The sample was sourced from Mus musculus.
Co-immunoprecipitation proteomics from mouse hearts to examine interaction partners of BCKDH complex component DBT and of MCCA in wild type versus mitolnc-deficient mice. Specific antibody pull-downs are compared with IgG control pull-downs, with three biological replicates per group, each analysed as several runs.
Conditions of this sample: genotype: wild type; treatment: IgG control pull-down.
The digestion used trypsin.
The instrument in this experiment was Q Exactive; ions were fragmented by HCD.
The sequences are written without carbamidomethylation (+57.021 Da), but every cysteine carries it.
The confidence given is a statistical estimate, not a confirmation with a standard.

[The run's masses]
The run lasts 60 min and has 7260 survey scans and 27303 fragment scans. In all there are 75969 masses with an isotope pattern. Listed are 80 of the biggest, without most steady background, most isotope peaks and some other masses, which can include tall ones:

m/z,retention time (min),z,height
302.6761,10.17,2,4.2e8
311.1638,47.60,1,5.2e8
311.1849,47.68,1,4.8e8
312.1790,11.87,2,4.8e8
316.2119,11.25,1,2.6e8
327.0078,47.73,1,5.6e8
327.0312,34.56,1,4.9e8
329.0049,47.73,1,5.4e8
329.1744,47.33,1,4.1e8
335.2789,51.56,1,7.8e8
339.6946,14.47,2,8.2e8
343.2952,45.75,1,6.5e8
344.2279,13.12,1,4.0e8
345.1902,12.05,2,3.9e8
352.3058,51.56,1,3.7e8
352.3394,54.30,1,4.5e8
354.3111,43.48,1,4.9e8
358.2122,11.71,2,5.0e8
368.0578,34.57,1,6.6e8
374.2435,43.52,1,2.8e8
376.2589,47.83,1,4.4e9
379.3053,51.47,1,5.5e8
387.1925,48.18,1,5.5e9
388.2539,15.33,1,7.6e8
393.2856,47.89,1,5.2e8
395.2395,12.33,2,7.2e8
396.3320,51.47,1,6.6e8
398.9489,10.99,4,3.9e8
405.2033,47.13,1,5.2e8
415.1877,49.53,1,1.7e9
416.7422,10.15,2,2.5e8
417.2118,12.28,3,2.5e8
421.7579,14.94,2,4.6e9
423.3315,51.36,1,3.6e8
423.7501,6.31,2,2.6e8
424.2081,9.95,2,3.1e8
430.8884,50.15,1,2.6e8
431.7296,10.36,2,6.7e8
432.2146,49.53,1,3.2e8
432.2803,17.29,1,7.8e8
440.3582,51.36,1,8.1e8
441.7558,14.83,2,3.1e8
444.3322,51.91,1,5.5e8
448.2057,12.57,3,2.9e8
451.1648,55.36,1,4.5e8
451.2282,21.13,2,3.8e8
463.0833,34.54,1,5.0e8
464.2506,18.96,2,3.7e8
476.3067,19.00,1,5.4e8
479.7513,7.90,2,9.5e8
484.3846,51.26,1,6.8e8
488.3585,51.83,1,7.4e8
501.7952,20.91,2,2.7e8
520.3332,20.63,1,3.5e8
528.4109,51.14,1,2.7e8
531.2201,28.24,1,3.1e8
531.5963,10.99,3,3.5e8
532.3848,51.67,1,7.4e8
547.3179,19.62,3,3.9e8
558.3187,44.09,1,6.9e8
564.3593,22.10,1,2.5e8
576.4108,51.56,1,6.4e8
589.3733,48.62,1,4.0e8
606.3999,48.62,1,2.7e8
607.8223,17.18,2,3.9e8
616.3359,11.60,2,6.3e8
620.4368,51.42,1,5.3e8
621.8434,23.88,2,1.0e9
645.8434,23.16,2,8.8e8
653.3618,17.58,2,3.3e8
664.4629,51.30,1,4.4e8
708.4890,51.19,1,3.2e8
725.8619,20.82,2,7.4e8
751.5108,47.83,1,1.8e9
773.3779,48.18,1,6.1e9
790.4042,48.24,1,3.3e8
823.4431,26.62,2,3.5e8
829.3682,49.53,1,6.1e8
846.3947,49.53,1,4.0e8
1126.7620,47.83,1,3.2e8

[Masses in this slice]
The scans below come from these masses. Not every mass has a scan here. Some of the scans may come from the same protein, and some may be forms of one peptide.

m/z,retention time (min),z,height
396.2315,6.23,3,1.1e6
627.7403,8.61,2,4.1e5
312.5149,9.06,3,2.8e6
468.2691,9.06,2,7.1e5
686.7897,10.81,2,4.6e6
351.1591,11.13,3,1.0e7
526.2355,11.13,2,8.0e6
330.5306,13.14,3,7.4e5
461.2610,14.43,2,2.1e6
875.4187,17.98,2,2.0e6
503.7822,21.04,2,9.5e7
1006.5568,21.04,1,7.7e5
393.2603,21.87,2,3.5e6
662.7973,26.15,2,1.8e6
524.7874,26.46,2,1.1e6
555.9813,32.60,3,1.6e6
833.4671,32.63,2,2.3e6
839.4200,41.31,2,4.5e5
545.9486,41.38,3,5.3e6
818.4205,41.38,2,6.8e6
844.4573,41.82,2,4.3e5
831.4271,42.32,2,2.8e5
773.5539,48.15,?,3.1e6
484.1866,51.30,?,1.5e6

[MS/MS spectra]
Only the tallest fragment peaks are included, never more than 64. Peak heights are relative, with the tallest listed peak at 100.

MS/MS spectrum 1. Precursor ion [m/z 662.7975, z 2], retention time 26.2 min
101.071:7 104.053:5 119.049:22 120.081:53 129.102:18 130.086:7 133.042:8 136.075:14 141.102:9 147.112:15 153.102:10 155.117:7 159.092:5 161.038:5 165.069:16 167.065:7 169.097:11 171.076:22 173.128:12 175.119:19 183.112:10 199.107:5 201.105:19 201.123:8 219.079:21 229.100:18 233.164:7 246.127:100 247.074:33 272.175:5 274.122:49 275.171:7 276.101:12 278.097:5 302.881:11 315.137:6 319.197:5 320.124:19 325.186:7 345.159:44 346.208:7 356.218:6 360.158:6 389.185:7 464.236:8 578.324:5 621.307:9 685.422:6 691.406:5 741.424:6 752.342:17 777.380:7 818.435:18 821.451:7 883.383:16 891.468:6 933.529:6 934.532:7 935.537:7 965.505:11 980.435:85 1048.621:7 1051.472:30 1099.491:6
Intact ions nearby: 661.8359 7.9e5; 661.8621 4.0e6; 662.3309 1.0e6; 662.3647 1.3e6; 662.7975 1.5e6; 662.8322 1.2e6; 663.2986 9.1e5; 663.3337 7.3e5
Peptide candidates: {"CLAPMMSEVMR": 0.99}
Source protein: Trifunctional enzyme subunit alpha, mitochondrial (Hadha, Q8BMS1)
Peak identities: 104.053 Imm-M; 133.042 a(1); 175.119 y(1); 246.127 a(2); 274.122 b(2); 345.159 b(3); 360.158 internal EVM; 621.307 y(5); 752.342 y(6); 883.383 y(7); 980.435 y(8); 1051.472 y(9)

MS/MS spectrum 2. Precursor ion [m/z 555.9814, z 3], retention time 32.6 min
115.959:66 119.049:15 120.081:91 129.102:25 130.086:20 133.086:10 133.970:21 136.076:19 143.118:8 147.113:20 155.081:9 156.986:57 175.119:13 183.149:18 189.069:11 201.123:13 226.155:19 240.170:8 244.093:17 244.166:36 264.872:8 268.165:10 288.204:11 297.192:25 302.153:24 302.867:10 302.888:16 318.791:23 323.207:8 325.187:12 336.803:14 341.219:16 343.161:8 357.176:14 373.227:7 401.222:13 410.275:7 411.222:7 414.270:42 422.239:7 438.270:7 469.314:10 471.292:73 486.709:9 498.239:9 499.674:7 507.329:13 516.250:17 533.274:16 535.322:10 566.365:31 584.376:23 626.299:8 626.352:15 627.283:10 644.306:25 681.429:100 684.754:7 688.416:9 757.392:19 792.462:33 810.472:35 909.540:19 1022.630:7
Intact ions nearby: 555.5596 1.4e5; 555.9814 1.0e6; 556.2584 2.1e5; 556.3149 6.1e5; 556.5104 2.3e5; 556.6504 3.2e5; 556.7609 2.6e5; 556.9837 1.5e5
Peptide candidates: {"MGLVDQLVEPLGPGIK": 0.99}
Source protein: Trifunctional enzyme subunit alpha, mitochondrial (Hadha, Q8BMS1)
Peak identities: 129.102 y(1)-H2O; 130.086 y(1)-NH3; 147.113 y(1); 155.081 internal GP; 189.069 b(2); 244.093 internal DQ; 268.165 internal PLG; 302.153 b(3); 325.187 internal LGPG; 341.219 y(7)++; 343.161 internal VDQ; 357.176 internal DQL; 373.227 a(4); 401.222 b(4); 414.270 y(4); 422.239 internal PLGPG; 471.292 y(5); 498.239 b(5)-H2O; 516.250 b(5); 535.322 internal PLGPGI; 584.376 y(6); 626.299 b(6)-H2O; 627.283 b(6)-NH3; 644.306 b(6); 681.429 y(7); 757.392 b(7); 792.462 y(8)-H2O; 810.472 y(8); 909.540 y(9); 1022.630 y(10)

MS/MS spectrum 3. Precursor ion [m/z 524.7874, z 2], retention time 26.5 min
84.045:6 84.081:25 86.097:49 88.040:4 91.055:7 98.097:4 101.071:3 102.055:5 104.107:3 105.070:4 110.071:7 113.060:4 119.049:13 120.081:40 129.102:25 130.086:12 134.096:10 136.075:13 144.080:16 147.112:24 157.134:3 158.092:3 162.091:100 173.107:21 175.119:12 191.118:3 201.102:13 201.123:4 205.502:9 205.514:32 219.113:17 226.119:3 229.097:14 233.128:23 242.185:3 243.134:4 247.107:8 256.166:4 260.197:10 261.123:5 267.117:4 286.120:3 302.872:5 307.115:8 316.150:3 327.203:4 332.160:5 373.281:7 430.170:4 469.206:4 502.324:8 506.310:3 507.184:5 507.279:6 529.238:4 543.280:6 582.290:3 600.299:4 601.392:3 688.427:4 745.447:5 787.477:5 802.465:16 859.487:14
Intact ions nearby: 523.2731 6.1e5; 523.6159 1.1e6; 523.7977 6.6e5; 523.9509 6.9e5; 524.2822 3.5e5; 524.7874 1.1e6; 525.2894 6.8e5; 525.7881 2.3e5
Peptide candidates: {"(+42.01)-FGGGSVELLK": 0.85, "something else": 0.15}
Source protein: Trifunctional enzyme subunit alpha, mitochondrial (Hadha, Q8BMS1)
Peak identities: 84.045 Imm-E-H2O; 84.081 Imm-K-NH3; 86.097 Imm-L/I; 102.055 Imm-E; 120.081 Imm-F; 129.102 y(1)-H2O; 130.086 y(1)-NH3; 147.112 y(1); 162.091 a(1); 219.113 a(2); 229.097 b(2)-H2O; 242.185 y(2)-H2O; 243.134 internal EL; 247.107 b(2); 260.197 y(2); 286.120 b(3)-H2O; 316.150 internal SVE; 373.281 y(3); 430.170 b(5)-H2O; 502.324 y(4); 529.238 b(6)-H2O; 601.392 y(5); 688.427 y(6); 745.447 y(7); 802.465 y(8); 859.487 y(9)

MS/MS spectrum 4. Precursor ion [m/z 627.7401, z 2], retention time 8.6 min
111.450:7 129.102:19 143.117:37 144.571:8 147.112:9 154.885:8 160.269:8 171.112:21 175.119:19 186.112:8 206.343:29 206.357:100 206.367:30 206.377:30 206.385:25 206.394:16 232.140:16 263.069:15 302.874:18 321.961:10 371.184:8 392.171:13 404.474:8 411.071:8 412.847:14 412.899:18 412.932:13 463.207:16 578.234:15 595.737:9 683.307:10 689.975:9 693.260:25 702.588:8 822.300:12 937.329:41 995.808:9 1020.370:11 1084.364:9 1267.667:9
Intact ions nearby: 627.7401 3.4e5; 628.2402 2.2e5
Peptide candidates: {"GIM(+15.99)DEDDACGR": 0.99}
Source protein: Junction plakoglobin (Jup, Q02257)
Peak identities: 143.117 a(2); 171.112 b(2); 175.119 y(1); 232.140 y(2); 392.171 y(3); 463.207 y(4); 578.234 y(5); 595.737 precursor-CH4SO++; 693.260 y(6); 822.300 y(7); 937.329 y(8); 1020.370 y(9)-CH4SO; 1084.364 y(9)

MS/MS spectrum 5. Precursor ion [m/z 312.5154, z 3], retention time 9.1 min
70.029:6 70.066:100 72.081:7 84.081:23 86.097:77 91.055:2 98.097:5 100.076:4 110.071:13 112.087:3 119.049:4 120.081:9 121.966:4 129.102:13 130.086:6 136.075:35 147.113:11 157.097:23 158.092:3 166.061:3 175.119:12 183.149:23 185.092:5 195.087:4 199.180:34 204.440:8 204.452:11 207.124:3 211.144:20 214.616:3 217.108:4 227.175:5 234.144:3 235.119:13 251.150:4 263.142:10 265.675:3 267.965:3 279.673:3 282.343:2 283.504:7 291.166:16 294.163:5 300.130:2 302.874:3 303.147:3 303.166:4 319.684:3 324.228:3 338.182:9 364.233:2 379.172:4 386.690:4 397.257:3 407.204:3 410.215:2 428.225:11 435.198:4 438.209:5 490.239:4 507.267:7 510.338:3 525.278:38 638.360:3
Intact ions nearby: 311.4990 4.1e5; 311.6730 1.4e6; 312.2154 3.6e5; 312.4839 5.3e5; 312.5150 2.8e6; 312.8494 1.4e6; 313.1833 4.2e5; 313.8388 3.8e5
Peptide candidates: {"SPLIPHGSK": 0.99}
Source protein: 1,4-alpha-glucan-branching enzyme (Gbe1, Q9D6Y9)
Peak identities: 70.066 Imm-P; 84.081 Imm-K-NH3; 86.097 Imm-L/I; 110.071 Imm-H; 129.102 y(1)-H2O; 130.086 y(1)-NH3; 147.113 y(1); 157.097 a(2); 183.149 internal PL-CO; 185.092 b(2); 195.087 internal HG; 199.180 internal LI-CO; 207.124 internal PH-CO; 211.144 internal PL; 214.616 y(4)++; 227.175 internal LI; 234.144 y(2); 235.119 internal PH; 263.142 y(5)++; 283.504 y(8)+++; 291.166 y(3); 319.684 y(6)++; 324.228 internal PLI; 379.172 internal PHGS; 410.215 y(4)-H2O; 428.225 y(4); 507.267 y(5)-H2O; 525.278 y(5); 638.360 y(6)

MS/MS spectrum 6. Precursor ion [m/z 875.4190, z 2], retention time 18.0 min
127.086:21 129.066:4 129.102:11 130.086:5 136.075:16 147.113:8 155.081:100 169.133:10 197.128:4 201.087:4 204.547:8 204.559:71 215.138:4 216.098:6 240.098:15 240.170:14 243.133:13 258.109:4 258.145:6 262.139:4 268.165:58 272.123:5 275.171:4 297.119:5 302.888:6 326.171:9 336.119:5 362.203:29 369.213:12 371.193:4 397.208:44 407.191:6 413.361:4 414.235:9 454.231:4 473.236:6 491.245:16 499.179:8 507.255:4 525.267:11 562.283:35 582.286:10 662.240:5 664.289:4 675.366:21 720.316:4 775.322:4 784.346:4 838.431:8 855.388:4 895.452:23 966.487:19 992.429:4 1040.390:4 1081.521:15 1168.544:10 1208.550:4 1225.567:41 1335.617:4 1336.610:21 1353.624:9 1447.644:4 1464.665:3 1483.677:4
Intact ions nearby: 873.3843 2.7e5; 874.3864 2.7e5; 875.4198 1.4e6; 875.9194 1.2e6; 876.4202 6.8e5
Peptide candidates: {"(+26.02)-AGLEQGSDAGYLAESQK": 0.90}
Source protein: Trifunctional enzyme subunit alpha, mitochondrial (Hadha, Q8BMS1)
Peak identities: 127.086 a(2); 129.066 internal AG; 129.102 y(1)-H2O; 130.086 y(1)-NH3; 136.075 Imm-Y; 147.113 y(1); 155.081 b(2); 201.087 internal AE; 215.138 internal LE-CO; 216.098 internal SQ; 240.098 internal EQ-H2O; 240.170 a(3); 243.133 internal LE; 258.109 internal EQ; 258.145 y(2)-NH3; 268.165 b(3); 275.171 y(2); 362.203 y(3); 369.213 a(4); 371.193 internal LEQ; 397.208 b(4); 473.236 y(4)-H2O; 491.245 y(4); 507.255 b(5)-H2O; 525.267 b(5); 562.283 y(5); 582.286 b(6); 675.366 y(6); 784.346 b(8); 838.431 y(7); 855.388 b(9); 895.452 y(8); 966.487 y(9); 1081.521 y(10); 1168.544 y(11); 1208.550 y(12)-NH3; 1225.567 y(12); 1335.617 y(13)-H2O; 1336.610 y(13)-NH3; 1353.624 y(13); 1464.665 y(14)-H2O

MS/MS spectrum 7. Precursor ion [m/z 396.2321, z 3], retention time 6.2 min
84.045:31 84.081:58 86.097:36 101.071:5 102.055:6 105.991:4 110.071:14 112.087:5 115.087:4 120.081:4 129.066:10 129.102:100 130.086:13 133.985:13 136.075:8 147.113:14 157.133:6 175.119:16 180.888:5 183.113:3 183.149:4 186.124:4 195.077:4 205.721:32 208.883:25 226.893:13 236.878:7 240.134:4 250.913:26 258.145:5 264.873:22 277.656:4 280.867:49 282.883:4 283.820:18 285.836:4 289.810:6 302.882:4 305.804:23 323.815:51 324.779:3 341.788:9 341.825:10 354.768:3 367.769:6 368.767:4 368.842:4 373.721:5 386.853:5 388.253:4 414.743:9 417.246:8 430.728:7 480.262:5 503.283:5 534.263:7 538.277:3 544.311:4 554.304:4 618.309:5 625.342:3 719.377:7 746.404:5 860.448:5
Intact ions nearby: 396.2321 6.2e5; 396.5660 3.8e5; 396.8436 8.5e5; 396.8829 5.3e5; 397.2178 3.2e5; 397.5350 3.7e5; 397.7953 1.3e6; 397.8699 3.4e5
Peptide candidates: {"VKVNKDDIQK": 0.90}
Source protein: Myosin-9 (Myh9, Q8VDD5)
Peak identities: 84.045 Imm-Q-NH3; 84.081 Imm-K-NH3; 86.097 Imm-L/I; 101.071 Imm-Q; 129.102 y(1)-H2O; 130.086 y(1)-NH3; 147.113 y(1); 258.145 y(2)-NH3; 388.253 y(3); 430.728 y(7)++; 480.262 y(8)++; 503.283 y(4); 544.311 y(9)++; 618.309 y(5); 746.404 y(6); 860.448 y(7)

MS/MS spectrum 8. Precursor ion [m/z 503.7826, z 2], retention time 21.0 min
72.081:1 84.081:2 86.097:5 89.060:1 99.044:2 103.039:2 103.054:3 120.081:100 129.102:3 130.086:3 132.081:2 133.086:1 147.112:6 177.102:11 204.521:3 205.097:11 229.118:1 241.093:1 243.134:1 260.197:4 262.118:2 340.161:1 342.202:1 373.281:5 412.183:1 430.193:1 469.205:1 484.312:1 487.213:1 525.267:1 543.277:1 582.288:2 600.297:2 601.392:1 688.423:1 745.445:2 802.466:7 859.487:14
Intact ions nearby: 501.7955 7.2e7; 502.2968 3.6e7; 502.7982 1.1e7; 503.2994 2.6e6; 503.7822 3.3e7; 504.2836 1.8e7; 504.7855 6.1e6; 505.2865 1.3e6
Relative to scan 3, this peptide measures about 42.01 Da lighter. Shared peaks include scan 3's y(1), y(2), y(3), y(5), y(6), y(7), y(8) and y(9). Moved by the same mass: that scan's b(2) to 205.097.
Peptide candidates: {"FGGGSVELLK": 0.99}
Source protein: Trifunctional enzyme subunit alpha, mitochondrial (Hadha, Q8BMS1)
Peak identities: 72.081 Imm-V; 84.081 Imm-K-NH3; 86.097 Imm-L/I; 120.081 Imm-F; 129.102 y(1)-H2O; 130.086 y(1)-NH3; 147.112 y(1); 177.102 a(2); 205.097 b(2); 229.118 internal VE; 243.134 internal EL; 260.197 y(2); 262.118 b(3); 342.202 internal VEL; 373.281 y(3); 484.312 y(4)-H2O; 601.392 y(5); 688.423 y(6); 745.445 y(7); 802.466 y(8); 859.487 y(9)

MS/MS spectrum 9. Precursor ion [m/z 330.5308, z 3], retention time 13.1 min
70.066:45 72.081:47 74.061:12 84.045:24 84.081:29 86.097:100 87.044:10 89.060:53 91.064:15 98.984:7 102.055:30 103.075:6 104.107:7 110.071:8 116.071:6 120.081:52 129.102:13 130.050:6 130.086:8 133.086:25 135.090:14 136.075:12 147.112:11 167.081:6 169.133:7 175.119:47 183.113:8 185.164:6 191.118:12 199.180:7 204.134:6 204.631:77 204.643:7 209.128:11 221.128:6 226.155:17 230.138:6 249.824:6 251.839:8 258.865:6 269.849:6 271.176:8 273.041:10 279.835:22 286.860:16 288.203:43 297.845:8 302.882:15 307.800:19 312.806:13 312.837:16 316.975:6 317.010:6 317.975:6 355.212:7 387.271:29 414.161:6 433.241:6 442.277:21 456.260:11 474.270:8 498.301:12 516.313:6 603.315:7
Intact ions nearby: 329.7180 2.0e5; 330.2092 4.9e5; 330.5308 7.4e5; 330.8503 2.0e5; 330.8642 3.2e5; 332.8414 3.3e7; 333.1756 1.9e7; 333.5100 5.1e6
Peptide candidates: {"KPFTEVIR": 0.99}
Source protein: Alanine aminotransferase 1 (Gpt, Q8QZR5) (or a close relative)
Peak identities: 70.066 Imm-P; 72.081 Imm-V; 74.061 Imm-T; 84.045 Imm-E-H2O; 84.081 Imm-K-NH3; 86.097 Imm-L/I; 102.055 Imm-E; 120.081 Imm-F; 175.119 y(1); 209.128 b(2)-NH3; 226.155 b(2); 271.176 y(2)-NH3; 288.203 y(2); 355.212 b(3)-H2O; 387.271 y(3); 456.260 b(4)-H2O; 474.270 b(4); 498.301 y(4)-H2O; 516.313 y(4); 603.315 b(5)

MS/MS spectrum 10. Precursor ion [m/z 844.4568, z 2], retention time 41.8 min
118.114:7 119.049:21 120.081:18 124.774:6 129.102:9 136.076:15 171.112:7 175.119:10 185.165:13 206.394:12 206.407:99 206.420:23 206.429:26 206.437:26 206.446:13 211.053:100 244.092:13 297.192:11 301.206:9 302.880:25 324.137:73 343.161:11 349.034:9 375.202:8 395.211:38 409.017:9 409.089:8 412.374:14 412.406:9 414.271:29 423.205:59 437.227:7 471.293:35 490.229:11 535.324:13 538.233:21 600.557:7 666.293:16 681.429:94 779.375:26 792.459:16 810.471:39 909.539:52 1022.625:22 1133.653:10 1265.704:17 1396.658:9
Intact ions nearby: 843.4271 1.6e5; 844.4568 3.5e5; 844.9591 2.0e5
Peptide candidates: not identified

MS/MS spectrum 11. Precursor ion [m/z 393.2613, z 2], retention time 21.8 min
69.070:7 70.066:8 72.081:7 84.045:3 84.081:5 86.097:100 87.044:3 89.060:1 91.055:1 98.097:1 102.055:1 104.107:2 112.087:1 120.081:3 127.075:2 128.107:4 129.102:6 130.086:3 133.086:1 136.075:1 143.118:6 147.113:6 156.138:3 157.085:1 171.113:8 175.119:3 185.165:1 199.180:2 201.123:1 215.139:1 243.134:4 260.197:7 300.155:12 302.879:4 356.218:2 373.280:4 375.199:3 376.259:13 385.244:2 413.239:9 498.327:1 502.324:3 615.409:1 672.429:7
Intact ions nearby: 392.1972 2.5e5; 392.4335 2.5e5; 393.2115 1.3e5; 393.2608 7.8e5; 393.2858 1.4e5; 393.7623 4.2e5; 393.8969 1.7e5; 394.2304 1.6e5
Peptide candidates: {"IGIEIIK": 0.90}
Peak identities: 84.045 Imm-E-H2O; 84.081 Imm-K-NH3; 86.097 Imm-L/I; 102.055 Imm-E; 129.102 y(1)-H2O; 130.086 y(1)-NH3; 143.118 a(2); 147.113 y(1); 171.113 b(2); 215.139 internal IE-CO; 243.134 internal IE; 260.197 y(2); 300.155 internal GIE; 356.218 internal IEI; 373.280 y(3); 385.244 a(4); 413.239 b(4); 502.324 y(4); 615.409 y(5); 672.429 y(6)

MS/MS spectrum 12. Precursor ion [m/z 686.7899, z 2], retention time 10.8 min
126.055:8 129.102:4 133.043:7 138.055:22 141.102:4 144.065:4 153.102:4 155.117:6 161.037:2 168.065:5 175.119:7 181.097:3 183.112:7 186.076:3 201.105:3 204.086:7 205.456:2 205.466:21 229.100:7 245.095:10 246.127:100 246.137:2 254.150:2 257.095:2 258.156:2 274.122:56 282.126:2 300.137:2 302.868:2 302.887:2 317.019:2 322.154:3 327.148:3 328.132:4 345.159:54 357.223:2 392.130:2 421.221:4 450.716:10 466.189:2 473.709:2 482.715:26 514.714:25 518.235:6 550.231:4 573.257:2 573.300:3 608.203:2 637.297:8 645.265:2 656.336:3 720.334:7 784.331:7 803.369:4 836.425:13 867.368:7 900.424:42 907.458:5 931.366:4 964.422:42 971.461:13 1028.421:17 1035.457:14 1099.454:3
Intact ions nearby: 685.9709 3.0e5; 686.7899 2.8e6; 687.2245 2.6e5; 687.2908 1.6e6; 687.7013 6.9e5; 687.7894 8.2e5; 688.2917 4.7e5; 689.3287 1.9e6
Relative to scan 1, this peptide measures about 47.98 Da heavier. The peaks in common include that scan's b(2), b(3) and y(1). Moved by the same mass: scan 1's y(7) to 931.366, y(8) to 1028.421, y(9) to 1099.454.
Peptide candidates: {"CLAPMM(+31.99)SEVM(+15.99)R": 0.60, "CLAPM(+31.99)MSEVM(+15.99)R": 0.25}
The fragments leave the site open.
Source protein: Trifunctional enzyme subunit alpha, mitochondrial (Hadha, Q8BMS1)
Peak identities (best match): 133.043 a(1); 175.119 y(1); 201.105 internal PM-CO; 229.100 internal PM; 246.127 a(2); 258.156 y(2)-CH4SO; 274.122 b(2); 300.137 internal APM; 322.154 y(2); 327.148 b(3)-H2O; 345.159 b(3); 357.223 y(3)-CH4SO; 392.130 internal PMM(+31.99); 421.221 y(3); 466.189 y(7)++; 482.715 y(8)-CH4SO++; 514.714 y(8)++; 518.235 y(9)-CH4SO++; 550.231 y(9)++; 573.257 b(5); 573.300 y(5)-CH4SO; 608.203 internal PMM(+31.99)SE; 637.297 y(5); 867.368 y(7)-CH4SO; 931.366 y(7); 964.422 y(8)-CH4SO; 1028.421 y(8); 1035.457 y(9)-CH4SO; 1099.454 y(9)

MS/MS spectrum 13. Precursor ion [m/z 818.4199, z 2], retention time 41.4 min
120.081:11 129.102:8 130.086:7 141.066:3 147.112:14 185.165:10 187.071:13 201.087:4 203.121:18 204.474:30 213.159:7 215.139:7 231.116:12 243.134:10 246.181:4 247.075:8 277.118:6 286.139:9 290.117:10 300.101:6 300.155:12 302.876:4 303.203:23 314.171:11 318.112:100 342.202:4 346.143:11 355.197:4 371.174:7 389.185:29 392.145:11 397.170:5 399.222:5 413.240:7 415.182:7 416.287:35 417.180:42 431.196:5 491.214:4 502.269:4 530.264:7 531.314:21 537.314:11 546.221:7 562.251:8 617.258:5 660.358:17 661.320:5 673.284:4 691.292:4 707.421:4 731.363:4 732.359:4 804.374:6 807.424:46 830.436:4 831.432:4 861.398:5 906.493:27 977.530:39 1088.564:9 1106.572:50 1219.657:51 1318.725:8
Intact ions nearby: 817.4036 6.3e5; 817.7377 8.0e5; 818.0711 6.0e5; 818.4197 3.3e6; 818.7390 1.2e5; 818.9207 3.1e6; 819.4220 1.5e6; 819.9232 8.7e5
Peptide candidates: {"ADMVIEAVFEDLGVK": 0.99}
Source protein: Trifunctional enzyme subunit alpha, mitochondrial (Hadha, Q8BMS1)
Peak identities: 120.081 Imm-F; 129.102 y(1)-H2O; 130.086 y(1)-NH3; 147.112 y(1); 185.165 internal VI-CO; 187.071 b(2); 201.087 internal EA; 203.121 internal MV-CO; 213.159 internal VI; 215.139 internal IE-CO; 231.116 internal MV; 243.134 internal IE; 246.181 y(2); 247.075 internal DM; 277.118 internal FE; 286.139 internal DLG; 290.117 a(3); 300.101 b(3)-H2O; 300.155 internal EAV; 303.203 y(3); 314.171 internal IEA; 318.112 b(3); 342.202 internal VIE; 346.143 internal DMV; 389.185 a(4); 392.145 internal FED; 413.240 internal VIEA; 415.182 internal EDLG; 416.287 y(4); 417.180 b(4); 491.214 internal VFED; 502.269 a(5); 530.264 b(5); 531.314 y(5); 660.358 y(6); 807.424 y(7); 906.493 y(8); 977.530 y(9); 1088.564 y(10)-H2O; 1106.572 y(10); 1219.657 y(11); 1318.725 y(12)

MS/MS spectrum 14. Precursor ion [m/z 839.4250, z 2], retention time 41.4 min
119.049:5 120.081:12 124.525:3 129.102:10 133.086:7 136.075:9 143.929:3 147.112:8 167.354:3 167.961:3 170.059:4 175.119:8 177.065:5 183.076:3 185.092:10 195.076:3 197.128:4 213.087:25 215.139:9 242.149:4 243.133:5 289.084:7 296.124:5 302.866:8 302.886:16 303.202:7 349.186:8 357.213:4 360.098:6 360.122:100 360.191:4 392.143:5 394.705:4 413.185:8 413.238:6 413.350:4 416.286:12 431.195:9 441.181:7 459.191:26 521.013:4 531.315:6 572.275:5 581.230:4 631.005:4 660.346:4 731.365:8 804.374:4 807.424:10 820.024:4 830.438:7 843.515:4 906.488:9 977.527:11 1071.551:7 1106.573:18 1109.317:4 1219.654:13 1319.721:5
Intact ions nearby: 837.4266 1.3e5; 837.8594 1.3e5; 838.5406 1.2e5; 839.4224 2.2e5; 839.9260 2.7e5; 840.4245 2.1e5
Against scan 13, the neutral mass is about 42.01 Da heavier. Shared peaks include scan 13's y(3), y(4), y(5), y(7), y(8), y(9), y(10) and y(11). Shifted by that mass: scan 13's b(3) to 360.122, b(4) to 459.191, b(5) to 572.275.
Peptide candidates: {"(+26.02)-ADM(+15.99)VIEAVFEDLGVK": 0.85, "something else": 0.15}
Source protein: Trifunctional enzyme subunit alpha, mitochondrial (Hadha, Q8BMS1)
Peak identities: 120.081 Imm-F; 129.102 y(1)-H2O; 147.112 y(1); 185.092 a(2); 195.076 b(2)-H2O; 213.087 b(2); 215.139 internal IE-CO; 243.133 internal IE; 296.124 b(3)-CH4SO; 303.202 y(3); 360.122 b(3); 360.191 internal M(+15.99)VI; 392.143 internal FED; 413.238 internal VIEA; 416.286 y(4); 431.195 a(4); 441.181 b(4)-H2O; 459.191 b(4); 531.315 y(5); 572.275 b(5); 807.424 y(7); 906.488 y(8); 977.527 y(9); 1106.573 y(10); 1219.654 y(11)

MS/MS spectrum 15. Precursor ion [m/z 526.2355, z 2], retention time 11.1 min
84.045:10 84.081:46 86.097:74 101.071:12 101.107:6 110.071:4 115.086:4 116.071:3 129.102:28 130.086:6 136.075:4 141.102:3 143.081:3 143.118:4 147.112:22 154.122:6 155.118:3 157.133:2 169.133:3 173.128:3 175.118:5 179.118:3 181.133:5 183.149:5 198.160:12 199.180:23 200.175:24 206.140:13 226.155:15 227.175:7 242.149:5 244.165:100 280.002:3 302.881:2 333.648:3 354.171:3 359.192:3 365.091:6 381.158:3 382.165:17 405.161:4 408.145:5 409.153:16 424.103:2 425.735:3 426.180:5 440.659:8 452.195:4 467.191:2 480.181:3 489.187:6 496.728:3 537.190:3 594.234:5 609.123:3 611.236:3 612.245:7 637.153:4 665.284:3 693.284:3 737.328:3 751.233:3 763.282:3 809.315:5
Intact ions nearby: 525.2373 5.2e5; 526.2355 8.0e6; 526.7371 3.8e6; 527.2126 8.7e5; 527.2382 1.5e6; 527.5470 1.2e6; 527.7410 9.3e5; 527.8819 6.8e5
Peptide candidates: {"ILQEGVDPK plus an iron(III) ion in place of three protons (+52.911 Da), site not determined": 0.90}
Source protein: Trifunctional enzyme subunit alpha, mitochondrial (Hadha, Q8BMS1)
Peak identities: 84.045 Imm-Q-NH3; 84.081 Imm-K-NH3; 86.097 Imm-L/I; 101.071 Imm-Q; 101.107 Imm-K; 129.102 y(1)-H2O; 130.086 y(1)-NH3; 147.112 y(1); 199.180 a(2); 226.155 y(2)-H2O; 227.175 b(2); 244.165 y(2); 359.192 y(3); 424.103 internal LQE(+52.91); 537.190 b(4); 665.284 a(6); 693.284 b(6)

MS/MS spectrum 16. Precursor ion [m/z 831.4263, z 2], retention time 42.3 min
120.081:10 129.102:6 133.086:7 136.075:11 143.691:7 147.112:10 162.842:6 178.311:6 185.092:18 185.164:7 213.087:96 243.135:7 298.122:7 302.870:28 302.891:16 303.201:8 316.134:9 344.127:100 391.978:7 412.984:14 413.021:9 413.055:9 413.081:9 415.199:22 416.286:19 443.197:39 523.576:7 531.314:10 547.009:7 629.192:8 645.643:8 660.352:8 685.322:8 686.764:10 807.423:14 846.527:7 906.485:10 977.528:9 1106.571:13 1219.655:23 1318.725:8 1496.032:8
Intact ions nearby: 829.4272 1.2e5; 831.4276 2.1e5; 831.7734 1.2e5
Compared with scan 14, the neutral mass is about 16.00 Da lighter. The peaks in common include scan 14's y(3), y(4), y(5), y(7), y(8), y(9), y(10) and y(11). Shifted by that mass: scan 14's b(3) to 344.127, b(4) to 443.197.
Peptide candidates: {"(+26.02)-ADMVIEAVFEDLGVK": 0.90}
Source protein: Trifunctional enzyme subunit alpha, mitochondrial (Hadha, Q8BMS1)
Peak identities: 120.081 Imm-F; 129.102 y(1)-H2O; 147.112 y(1); 185.092 a(2); 213.087 b(2); 243.135 internal IE; 303.201 y(3); 316.134 a(3); 344.127 b(3); 415.199 a(4); 416.286 y(4); 443.197 b(4); 531.314 y(5); 660.352 y(6); 685.322 b(6); 807.423 y(7); 906.485 y(8); 977.528 y(9); 1106.571 y(10); 1219.655 y(11); 1318.725 y(12)

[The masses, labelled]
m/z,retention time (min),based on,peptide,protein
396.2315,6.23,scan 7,VKVNKDDIQK,Myh9
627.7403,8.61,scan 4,GIM(+15.99)DEDDACGR,Jup
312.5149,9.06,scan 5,SPLIPHGSK,Gbe1
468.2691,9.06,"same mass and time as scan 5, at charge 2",SPLIPHGSK,Gbe1
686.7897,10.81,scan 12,CLAPMM(+31.99)SEVM(+15.99)R (site uncertain),Hadha
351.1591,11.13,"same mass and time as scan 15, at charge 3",ILQEGVDPK with an iron(III) ion in place of three protons (+52.911 Da) (unlocalised),Hadha
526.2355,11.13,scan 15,ILQEGVDPK with an iron(III) ion in place of three protons (+52.911 Da); the site is not settled,Hadha
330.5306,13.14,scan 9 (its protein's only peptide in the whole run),KPFTEVIR,Gpt (or a close relative) (rests on one peptide)
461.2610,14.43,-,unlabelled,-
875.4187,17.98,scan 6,(+26.02)-AGLEQGSDAGYLAESQK,Hadha
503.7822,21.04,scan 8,FGGGSVELLK,Hadha
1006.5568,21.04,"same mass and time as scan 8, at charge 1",FGGGSVELLK,Hadha
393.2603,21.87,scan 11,IGIEIIK,-
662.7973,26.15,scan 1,CLAPMMSEVMR,Hadha
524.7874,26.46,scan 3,(+42.01)-FGGGSVELLK,Hadha
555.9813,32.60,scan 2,MGLVDQLVEPLGPGIK,Hadha
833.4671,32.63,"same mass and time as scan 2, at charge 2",MGLVDQLVEPLGPGIK,Hadha
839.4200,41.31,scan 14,(+26.02)-ADM(+15.99)VIEAVFEDLGVK,Hadha
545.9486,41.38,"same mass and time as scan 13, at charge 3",ADMVIEAVFEDLGVK,Hadha
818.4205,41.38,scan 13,ADMVIEAVFEDLGVK,Hadha
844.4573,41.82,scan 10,unlabelled,-
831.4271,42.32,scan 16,(+26.02)-ADMVIEAVFEDLGVK,Hadha
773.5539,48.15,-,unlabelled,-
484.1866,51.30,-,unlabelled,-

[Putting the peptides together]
- Scans 1, 2, 3, 6, 8, 12, 13, 14, 15 and 16: 6 peptides of Trifunctional enzyme subunit alpha, mitochondrial (Hadha, Q8BMS1). These scans cover residues 215-230, 310-326, 441-455, 550-569 and 611-620 of its 763 residues.